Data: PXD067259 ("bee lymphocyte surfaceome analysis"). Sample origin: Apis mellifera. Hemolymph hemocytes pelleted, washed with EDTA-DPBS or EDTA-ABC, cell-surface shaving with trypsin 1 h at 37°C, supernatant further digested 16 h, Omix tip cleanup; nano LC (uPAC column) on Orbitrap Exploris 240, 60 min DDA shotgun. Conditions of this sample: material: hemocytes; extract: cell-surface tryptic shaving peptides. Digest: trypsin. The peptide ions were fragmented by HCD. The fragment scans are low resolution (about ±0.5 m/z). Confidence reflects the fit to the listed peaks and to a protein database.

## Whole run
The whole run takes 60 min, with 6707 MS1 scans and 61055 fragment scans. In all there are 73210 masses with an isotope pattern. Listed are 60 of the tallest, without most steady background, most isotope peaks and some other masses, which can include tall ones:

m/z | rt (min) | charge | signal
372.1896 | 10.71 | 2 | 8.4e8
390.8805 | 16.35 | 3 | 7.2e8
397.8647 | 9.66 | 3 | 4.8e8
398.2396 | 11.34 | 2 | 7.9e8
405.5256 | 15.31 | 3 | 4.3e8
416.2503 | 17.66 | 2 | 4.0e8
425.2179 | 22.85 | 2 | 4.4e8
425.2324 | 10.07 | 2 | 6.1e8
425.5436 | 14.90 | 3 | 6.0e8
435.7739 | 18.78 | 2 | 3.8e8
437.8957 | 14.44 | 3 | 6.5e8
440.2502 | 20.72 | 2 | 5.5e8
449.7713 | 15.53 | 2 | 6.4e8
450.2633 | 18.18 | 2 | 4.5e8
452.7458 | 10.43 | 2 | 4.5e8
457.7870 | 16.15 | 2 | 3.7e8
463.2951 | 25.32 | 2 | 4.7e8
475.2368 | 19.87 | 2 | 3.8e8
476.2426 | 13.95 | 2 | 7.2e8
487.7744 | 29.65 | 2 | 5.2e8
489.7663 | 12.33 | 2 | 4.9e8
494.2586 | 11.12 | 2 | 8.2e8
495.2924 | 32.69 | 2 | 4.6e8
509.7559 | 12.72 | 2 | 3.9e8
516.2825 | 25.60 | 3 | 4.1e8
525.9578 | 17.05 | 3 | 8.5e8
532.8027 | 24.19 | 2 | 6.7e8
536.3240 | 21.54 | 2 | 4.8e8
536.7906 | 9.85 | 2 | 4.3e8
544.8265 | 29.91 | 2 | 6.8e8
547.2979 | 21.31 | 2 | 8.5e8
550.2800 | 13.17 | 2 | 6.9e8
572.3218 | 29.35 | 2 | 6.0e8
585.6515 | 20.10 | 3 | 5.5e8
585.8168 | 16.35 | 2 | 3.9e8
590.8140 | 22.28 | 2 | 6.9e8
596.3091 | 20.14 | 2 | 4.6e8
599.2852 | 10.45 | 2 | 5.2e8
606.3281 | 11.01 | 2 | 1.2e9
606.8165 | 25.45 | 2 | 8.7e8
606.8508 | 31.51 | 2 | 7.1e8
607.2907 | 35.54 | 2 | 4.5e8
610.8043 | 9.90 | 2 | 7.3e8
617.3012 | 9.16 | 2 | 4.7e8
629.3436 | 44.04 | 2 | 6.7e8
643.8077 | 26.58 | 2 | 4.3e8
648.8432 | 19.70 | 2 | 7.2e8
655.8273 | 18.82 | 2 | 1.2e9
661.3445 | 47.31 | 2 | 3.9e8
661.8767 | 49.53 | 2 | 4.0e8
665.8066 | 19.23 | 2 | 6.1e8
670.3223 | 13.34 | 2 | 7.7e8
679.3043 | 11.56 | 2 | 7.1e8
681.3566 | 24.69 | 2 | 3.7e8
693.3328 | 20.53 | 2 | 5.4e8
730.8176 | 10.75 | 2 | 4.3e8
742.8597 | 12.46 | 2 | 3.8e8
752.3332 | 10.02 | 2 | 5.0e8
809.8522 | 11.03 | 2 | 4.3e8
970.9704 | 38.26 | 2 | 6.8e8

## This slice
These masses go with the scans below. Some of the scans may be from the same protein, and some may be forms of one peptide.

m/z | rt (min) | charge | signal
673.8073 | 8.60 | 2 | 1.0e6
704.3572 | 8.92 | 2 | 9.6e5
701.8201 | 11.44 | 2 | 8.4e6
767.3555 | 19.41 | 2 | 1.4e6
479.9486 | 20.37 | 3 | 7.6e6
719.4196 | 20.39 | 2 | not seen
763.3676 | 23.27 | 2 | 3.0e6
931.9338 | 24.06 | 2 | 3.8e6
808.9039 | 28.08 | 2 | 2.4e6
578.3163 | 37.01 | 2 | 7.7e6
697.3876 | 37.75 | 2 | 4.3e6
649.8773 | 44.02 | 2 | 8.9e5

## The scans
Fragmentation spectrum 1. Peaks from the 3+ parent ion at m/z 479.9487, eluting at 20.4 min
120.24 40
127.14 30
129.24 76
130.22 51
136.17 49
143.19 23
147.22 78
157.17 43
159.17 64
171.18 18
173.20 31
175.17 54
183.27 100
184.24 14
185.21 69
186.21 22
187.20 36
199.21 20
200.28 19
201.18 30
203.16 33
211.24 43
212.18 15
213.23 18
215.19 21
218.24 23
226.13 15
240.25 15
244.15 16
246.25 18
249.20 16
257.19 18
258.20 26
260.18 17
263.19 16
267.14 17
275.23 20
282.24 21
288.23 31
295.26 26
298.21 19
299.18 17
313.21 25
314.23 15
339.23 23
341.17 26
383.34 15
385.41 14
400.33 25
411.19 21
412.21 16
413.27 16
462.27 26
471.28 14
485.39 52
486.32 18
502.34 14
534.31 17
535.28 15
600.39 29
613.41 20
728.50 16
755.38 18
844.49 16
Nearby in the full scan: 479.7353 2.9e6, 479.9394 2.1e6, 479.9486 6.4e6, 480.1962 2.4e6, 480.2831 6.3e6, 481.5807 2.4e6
Peak assignments: 183.27 a2, 147.22 y1, 129.24 y1-H2O, 485.39 y4, 211.24 b2, 258.20 y2-NH3, 613.41 y5, 275.23 y2, 486.32 y4 iso1, 257.19 y2-H2O, 413.27 b8^2, 728.50 y6
Rank 1: IPLAESVDKPIQK (confidence 99%)
Source protein: Enhancer of mRNA-decapping protein 3 (409092, A0A7M7IMY4)

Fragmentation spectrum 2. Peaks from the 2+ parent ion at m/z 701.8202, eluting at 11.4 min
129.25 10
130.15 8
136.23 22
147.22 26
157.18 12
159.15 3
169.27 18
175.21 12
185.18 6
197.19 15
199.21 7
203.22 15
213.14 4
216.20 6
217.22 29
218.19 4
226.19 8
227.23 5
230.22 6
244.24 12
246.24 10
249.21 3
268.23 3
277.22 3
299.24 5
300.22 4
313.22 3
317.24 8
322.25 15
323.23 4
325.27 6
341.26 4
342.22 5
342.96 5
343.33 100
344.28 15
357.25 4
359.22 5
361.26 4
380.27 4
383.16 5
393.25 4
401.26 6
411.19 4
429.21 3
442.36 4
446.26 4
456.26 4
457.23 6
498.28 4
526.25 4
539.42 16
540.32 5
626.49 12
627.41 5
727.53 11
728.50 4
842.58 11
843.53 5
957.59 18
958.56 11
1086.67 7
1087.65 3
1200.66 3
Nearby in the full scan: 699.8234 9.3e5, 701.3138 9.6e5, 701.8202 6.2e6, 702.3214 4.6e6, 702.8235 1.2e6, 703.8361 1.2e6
Peak assignments: 343.33 y3, 147.22 y1, 957.59 y9, 539.42 y5, 203.22 b2, 175.21 a2, 626.49 y6, 842.58 y8, 727.53 y7, 958.56 y9 iso1, 246.24 y2, 129.25 y1-H2O, 317.24 b3, 1086.67 y10, 325.27 y3-H2O, 185.18 b2-H2O, 540.32 y5 iso1, 627.41 y6 iso1, 299.24 b3-H2O, 843.53 y8 iso1, 446.26 b4, 442.36 y4, 728.50 y7 iso1, 429.21 b4-NH3, 1087.65 y10 iso1, 1200.66 y11
Rank 1: SDNEDDTSPVPVK (confidence 99%)
Source protein: High mobility group protein I (LOC100577909, A0A7M7MV50)

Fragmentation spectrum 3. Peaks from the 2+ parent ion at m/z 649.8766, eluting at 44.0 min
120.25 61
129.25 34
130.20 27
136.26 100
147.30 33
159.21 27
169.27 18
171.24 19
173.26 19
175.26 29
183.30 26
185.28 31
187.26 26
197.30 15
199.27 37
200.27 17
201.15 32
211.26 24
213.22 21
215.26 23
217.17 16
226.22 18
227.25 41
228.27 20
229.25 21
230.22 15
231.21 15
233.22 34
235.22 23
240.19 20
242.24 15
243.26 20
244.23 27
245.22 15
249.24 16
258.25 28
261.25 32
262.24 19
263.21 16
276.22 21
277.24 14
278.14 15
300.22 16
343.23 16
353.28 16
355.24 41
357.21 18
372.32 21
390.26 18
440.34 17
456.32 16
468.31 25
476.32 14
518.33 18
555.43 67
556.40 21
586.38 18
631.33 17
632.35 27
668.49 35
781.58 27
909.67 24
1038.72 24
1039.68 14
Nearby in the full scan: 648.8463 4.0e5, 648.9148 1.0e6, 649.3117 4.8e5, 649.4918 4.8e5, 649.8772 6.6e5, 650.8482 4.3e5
Peak assignments: 555.43 y5, 668.49 y6, 233.22 a2, 261.25 b2, 175.26 y1, 781.58 y7, 1038.72 y9, 909.67 y8, 372.32 b3-H2O, 556.40 y5 iso1, 243.26 b2-H2O, 518.33 b4, 390.26 b3, 631.33 b5, 440.34 y4-H2O, 1039.68 y9 iso1
Rank 1: YPEQIIPLLGR (confidence 85%)
Source protein: Probable methyltransferase-like protein 15 homolog isoform X1 (LOC724742, A0A7M7L582)

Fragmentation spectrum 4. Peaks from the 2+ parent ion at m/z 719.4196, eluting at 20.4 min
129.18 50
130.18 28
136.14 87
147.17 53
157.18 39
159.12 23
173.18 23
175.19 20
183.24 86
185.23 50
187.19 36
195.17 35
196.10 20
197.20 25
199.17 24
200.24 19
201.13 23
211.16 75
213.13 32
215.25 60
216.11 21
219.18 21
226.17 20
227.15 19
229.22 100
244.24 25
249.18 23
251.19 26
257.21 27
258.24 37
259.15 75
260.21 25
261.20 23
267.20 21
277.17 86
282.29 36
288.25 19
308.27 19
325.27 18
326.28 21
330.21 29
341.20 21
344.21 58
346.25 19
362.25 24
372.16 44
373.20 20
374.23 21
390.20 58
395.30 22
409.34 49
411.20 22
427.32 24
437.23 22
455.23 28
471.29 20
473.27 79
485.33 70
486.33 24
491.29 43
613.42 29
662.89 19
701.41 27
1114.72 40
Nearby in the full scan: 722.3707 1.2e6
The same neutral mass as scan 1, in a different charge state and at about the same time. The peaks in common include scan 1's b2, y1, y4 and y5.
Peak assignments: 183.24 a2, 211.16 b2, 485.33 y4, 147.17 y1, 129.18 y1-H2O, 1114.72 y10, 613.42 y5, 257.21 y2-H2O, 486.33 y4 iso1, 395.30 b4, 662.89 y12^2
Rank 1: IPLAESVDKPIQK (confidence 99%)
Source protein: Enhancer of mRNA-decapping protein 3 (409092, A0A7M7IMY4)

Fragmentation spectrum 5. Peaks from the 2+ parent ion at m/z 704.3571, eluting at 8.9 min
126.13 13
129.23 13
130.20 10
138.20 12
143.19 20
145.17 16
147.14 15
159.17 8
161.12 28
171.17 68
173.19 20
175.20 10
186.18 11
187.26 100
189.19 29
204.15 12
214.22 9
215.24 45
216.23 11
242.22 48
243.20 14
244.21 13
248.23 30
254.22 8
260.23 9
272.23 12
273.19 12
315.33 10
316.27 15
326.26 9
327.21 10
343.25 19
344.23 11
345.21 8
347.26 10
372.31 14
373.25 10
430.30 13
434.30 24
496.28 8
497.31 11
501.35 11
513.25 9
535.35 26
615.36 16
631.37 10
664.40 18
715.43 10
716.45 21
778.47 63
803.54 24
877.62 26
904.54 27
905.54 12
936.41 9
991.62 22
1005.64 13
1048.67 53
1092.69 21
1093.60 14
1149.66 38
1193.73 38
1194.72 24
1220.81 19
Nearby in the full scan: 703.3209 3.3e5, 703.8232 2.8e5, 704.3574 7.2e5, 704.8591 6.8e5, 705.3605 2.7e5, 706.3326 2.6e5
Peak assignments: 187.26 a2, 1048.67 b11-NH3, 215.24 b2, 1193.73 y12, 904.54 y9, 803.54 y8, 1194.72 y12 iso1, 1092.69 y11, 716.45 y7, 343.25 y3, 664.40 a7, 615.36 y6, 316.27 b3, 1093.60 y11 iso1, 1005.64 y10, 430.30 y4, 905.54 y9 iso1, 501.35 y5, 175.20 y1, 326.26 y3-NH3
Rank 1: TITSTTSTNASPAR (confidence 99%)
Source protein: Uncharacterized protein LOC413132 (LOC413132, A0A7M7LTH2)

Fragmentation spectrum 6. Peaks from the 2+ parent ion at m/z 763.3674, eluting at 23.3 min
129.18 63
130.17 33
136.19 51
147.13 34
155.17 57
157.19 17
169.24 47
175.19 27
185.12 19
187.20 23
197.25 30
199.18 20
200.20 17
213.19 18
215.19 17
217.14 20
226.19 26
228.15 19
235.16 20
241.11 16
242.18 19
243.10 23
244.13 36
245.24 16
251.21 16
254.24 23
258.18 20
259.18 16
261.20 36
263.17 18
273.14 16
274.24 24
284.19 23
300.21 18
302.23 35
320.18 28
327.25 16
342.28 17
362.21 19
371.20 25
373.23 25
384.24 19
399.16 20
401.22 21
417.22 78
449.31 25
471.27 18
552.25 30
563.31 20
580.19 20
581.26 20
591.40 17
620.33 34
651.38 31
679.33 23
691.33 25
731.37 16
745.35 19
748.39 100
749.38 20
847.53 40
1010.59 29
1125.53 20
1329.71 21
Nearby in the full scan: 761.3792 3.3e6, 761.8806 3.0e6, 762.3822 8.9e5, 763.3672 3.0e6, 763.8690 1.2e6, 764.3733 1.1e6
Peak assignments: 748.39 y8, 129.18 y1-H2O, 136.19 Imm-Y, 169.24 a2, 847.53 y9, 244.13 y2-NH3, 261.20 y2, 147.13 y1, 620.33 y6, 651.38 a6, 197.25 b2, 1010.59 y10, 226.19 a3, 449.31 y4, 691.33 y7, 373.23 a4, 254.24 b3, 679.33 b6, 243.10 y2-H2O, 1329.71 y13, 401.22 b4, 563.31 y5, 1125.53 y11, 749.38 y8 iso1, 362.21 y3, 731.37 y8-NH3
Rank 1: VPGFDYVGAGNSTNK (confidence 99%)
Source protein: RNA helicase (413074, A0A7M7R679)

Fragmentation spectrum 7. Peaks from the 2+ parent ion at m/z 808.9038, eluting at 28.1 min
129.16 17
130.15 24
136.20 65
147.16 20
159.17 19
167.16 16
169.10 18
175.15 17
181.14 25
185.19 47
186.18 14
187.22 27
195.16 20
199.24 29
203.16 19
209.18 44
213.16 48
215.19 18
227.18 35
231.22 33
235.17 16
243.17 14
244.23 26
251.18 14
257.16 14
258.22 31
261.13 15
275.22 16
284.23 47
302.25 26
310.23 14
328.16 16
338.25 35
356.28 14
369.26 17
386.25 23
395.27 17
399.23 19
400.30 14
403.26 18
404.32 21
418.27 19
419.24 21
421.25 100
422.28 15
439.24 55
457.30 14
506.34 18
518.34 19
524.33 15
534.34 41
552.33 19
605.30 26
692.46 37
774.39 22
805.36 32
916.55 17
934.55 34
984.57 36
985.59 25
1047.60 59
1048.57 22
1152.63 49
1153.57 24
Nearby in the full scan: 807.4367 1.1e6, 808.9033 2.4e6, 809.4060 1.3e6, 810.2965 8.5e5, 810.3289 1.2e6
Peak assignments: 1047.60 y9, 439.24 b4-H2O, 209.18 b2-H2O, 692.46 y6, 227.18 b2, 338.25 b3-H2O, 934.55 y8, 805.36 y7, 258.22 y2-NH3, 199.24 a2, 605.30 y5, 130.15 y1-NH3, 386.25 y3-H2O, 1048.57 y9 iso1, 404.32 y3, 147.16 y1, 552.33 b5-H2O, 518.34 y4, 403.26 y7^2, 129.16 y1-H2O, 916.55 y8-H2O, 275.22 y2, 328.16 a3, 524.33 y9^2, 457.30 b4, 257.16 y2-H2O, 356.28 b3
Rank 1: EPETILELSSNEQK (confidence 99%)
Source protein: RNA helicase (413074, A0A7M7R679)

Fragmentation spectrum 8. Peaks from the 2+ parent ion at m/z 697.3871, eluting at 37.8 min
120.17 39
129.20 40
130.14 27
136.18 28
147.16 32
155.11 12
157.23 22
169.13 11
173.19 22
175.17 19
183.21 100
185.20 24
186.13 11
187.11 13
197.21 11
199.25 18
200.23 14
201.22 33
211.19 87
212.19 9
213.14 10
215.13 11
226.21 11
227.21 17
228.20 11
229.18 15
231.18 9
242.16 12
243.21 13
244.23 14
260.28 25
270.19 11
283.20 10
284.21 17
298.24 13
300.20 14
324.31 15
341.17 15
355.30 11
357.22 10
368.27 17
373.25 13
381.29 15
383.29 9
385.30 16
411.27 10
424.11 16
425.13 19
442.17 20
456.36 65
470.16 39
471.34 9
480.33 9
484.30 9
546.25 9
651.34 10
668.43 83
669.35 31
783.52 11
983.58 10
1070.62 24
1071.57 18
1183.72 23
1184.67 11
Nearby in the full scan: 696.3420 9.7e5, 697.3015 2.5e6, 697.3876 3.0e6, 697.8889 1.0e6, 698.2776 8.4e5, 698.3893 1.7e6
Peak assignments: 183.21 a2, 211.19 b2, 668.43 y6, 456.36 y4, 669.35 y6 iso1, 1070.62 y10, 1183.72 y11, 157.23 y1-H2O, 175.17 y1, 1071.57 y10 iso1, 368.27 y3-NH3, 385.30 y3, 324.31 b3, 783.52 y7, 270.19 y2-H2O, 1184.67 y11 iso1, 983.58 y9, 411.27 b4, 480.33 b5-H2O, 383.29 a4
Rank 1: PLLSSLDPDAPIR (confidence 99%)
Source protein: Nuclear pore complex protein (413675, A0A7M7R706)

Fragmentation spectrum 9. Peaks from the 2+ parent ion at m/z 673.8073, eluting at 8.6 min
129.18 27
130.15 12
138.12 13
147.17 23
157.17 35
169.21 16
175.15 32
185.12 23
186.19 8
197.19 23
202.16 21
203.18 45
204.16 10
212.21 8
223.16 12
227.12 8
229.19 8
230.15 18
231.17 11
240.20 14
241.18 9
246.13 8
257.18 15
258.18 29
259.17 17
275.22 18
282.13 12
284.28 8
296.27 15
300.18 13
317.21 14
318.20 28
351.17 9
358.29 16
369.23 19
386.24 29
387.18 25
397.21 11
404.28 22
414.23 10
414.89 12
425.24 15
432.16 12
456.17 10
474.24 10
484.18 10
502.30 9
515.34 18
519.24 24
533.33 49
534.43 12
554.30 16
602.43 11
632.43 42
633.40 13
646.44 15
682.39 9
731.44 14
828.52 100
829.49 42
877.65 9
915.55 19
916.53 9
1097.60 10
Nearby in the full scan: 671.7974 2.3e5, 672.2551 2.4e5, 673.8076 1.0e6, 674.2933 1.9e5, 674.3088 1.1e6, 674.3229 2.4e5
Peak assignments: 828.52 y7, 533.33 y4, 203.18 b2, 632.43 y5, 829.49 y7 iso1, 175.15 a2, 386.24 y3-H2O, 258.18 y2-NH3, 318.20 b3, 129.18 y1-H2O, 519.24 b5, 147.17 y1, 185.12 b2-H2O, 404.28 y3, 915.55 y8, 515.34 y4-H2O or y9^2, 275.22 y2, 257.18 y2-H2O, 731.44 y6, 300.18 b3-H2O, 633.40 y5 iso1, 432.16 b4, 534.43 y4 iso1, 414.89 y7^2, 414.23 b4-H2O, 502.30 b5-NH3, 916.53 y8 iso1
Rank 1: SDDNSPVVEEQK (confidence 99%)
Source protein: High mobility group protein I (LOC100577909, A0A7M7MV50)

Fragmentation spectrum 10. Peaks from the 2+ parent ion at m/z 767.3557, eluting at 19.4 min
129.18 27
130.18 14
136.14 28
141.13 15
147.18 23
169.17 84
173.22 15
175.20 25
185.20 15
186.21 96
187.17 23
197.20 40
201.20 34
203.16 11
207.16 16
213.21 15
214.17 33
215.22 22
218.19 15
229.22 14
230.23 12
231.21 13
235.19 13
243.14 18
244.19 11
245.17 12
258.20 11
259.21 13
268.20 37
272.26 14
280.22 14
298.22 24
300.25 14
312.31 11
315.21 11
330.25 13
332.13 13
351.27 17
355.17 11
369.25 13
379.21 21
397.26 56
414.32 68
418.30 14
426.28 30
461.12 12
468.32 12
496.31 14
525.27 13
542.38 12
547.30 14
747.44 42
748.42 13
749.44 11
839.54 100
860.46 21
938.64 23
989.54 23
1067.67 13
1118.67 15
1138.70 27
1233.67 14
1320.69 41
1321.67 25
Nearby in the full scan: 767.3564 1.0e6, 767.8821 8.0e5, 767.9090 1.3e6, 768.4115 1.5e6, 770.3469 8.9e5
Peak assignments: 186.21 a2, 747.44 y6, 1320.69 y11, 197.20 b2-NH3, 214.17 b2, 175.20 y1, 1321.67 y11 iso1, 989.54 y8, 860.46 y7, 1118.67 y9, 418.30 y3, 1233.67 y10, 547.30 y4, 748.42 y6 iso1
Rank 1: NVSDEEISLENER (confidence 99%)
Source protein: Nuclear pore complex protein (413675, A0A7M7R706)

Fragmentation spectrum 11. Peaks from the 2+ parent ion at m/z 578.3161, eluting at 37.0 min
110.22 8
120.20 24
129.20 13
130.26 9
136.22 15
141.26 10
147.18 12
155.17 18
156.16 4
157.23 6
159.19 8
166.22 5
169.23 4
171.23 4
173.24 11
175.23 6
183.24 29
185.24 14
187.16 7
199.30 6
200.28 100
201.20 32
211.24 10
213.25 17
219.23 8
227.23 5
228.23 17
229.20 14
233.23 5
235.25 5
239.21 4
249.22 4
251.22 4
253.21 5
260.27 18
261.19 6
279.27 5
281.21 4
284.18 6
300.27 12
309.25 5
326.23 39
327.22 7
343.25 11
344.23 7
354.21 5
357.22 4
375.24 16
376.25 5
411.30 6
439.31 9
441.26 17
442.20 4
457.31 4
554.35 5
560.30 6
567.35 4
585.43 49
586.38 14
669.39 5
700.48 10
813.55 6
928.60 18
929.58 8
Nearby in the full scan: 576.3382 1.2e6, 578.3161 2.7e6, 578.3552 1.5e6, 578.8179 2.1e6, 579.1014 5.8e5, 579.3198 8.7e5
Peak assignments: 200.28 a2, 585.43 y5, 326.23 b3-NH3, 260.27 y2, 928.60 y8, 228.23 b2, 375.24 y3, 586.38 y5 iso1, 129.20 y1-H2O, 147.18 y1, 343.25 b3, 211.24 b2-NH3, 700.48 y6, 439.31 b4-NH3, 929.58 y8 iso1, 813.55 y7, 554.35 b5-NH3, 376.25 y3 iso1, 357.22 y3-H2O, 567.35 y5-H2O
Rank 1: NIDIDPIDLK (confidence 99%)
Source protein: Nuclear pore complex protein (413675, A0A7M7R706)

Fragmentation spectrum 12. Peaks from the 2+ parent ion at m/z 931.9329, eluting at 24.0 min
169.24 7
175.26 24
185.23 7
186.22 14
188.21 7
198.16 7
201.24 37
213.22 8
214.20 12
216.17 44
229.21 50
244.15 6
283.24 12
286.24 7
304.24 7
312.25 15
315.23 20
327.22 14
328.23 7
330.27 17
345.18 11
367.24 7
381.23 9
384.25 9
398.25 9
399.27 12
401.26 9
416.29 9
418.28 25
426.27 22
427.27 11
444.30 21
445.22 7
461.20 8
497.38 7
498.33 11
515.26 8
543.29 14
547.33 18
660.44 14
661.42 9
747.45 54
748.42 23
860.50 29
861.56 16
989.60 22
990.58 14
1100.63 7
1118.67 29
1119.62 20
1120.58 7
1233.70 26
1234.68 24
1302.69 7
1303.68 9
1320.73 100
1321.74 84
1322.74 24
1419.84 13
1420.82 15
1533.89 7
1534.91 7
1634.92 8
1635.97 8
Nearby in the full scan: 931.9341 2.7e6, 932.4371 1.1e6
Against scan 10, the neutral mass is about 329.15 Da heavier. The peaks in common include scan 10's y3, y4, y6, y7, y8, y9, y10 and y11. Shifted by that mass: scan 10's b2 to 543.29 (b5 here).
Peak assignments: 1320.73 y11, 1321.74 y11 iso1, 747.45 y6, 229.21 b2, 201.24 a2, 860.50 y7, 1118.67 y9, 1233.70 y10, 418.28 y3, 175.26 y1, 1234.68 y10 iso1, 748.42 y6 iso1, 989.60 y8, 426.27 b4-H2O, 444.30 b4, 1119.62 y9 iso1, 547.33 y4, 330.27 b3, 861.56 y7 iso1, 312.25 b3-H2O, 990.58 y8 iso1, 660.44 y5, 543.29 b5, 1419.84 y12, 1303.68 y11-NH3, 416.29 a4, 401.26 y3-NH3, 515.26 a5, 1634.92 y14, 1635.97 y14 iso1, 1534.91 y13 iso1, 286.24 y2-H2O, 1302.69 y11-H2O, 1100.63 y9-H2O, 304.24 y2, 1533.89 y13, 445.22 b4 iso1
Rank 1: VETNVSDEEISLENER (confidence 99%)
Source protein: Nuclear pore complex protein (413675, A0A7M7R706)

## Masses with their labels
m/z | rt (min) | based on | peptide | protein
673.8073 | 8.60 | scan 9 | SDDNSPVVEEQK | High mobility group protein I (A0A7M7MV50)
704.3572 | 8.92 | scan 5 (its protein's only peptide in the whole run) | TITSTTSTNASPAR | Uncharacterized protein LOC413132 (A0A7M7LTH2) (rests on one peptide)
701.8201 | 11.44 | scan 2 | SDNEDDTSPVPVK | High mobility group protein I (A0A7M7MV50)
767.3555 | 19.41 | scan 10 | NVSDEEISLENER | Nuclear pore complex protein (A0A7M7R706)
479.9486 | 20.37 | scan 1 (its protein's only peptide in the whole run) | IPLAESVDKPIQK | Enhancer of mRNA-decapping protein 3 (A0A7M7IMY4) (rests on one peptide)
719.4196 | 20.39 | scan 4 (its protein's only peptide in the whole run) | IPLAESVDKPIQK | Enhancer of mRNA-decapping protein 3 (A0A7M7IMY4) (rests on one peptide)
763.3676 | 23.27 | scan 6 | VPGFDYVGAGNSTNK | RNA helicase (A0A7M7R679)
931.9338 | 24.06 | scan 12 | VETNVSDEEISLENER | Nuclear pore complex protein (A0A7M7R706)
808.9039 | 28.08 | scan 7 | EPETILELSSNEQK | RNA helicase (A0A7M7R679)
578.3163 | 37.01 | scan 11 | NIDIDPIDLK | Nuclear pore complex protein (A0A7M7R706)
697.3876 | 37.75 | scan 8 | PLLSSLDPDAPIR | Nuclear pore complex protein (A0A7M7R706)
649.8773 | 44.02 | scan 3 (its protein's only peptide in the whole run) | YPEQIIPLLGR | Probable methyltransferase-like protein 15 homolog isoform X1 (A0A7M7L582) (rests on one peptide)

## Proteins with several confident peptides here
- Scans 2 and 9: 2 peptides of High mobility group protein I (LOC100577909, A0A7M7MV50). These scans cover residues 2-13 and 49-61 of its 117 residues.
- Scans 6 and 7: 2 peptides of RNA helicase (413074, A0A7M7R679). These scans cover residues 40-54 and 1116-1129 of its 1239 residues.
- Scans 8, 10, 11 and 12: 4 peptides of Nuclear pore complex protein (413675, A0A7M7R706). These scans cover residues 180-195, 302-314 and 632-641 of its 918 residues.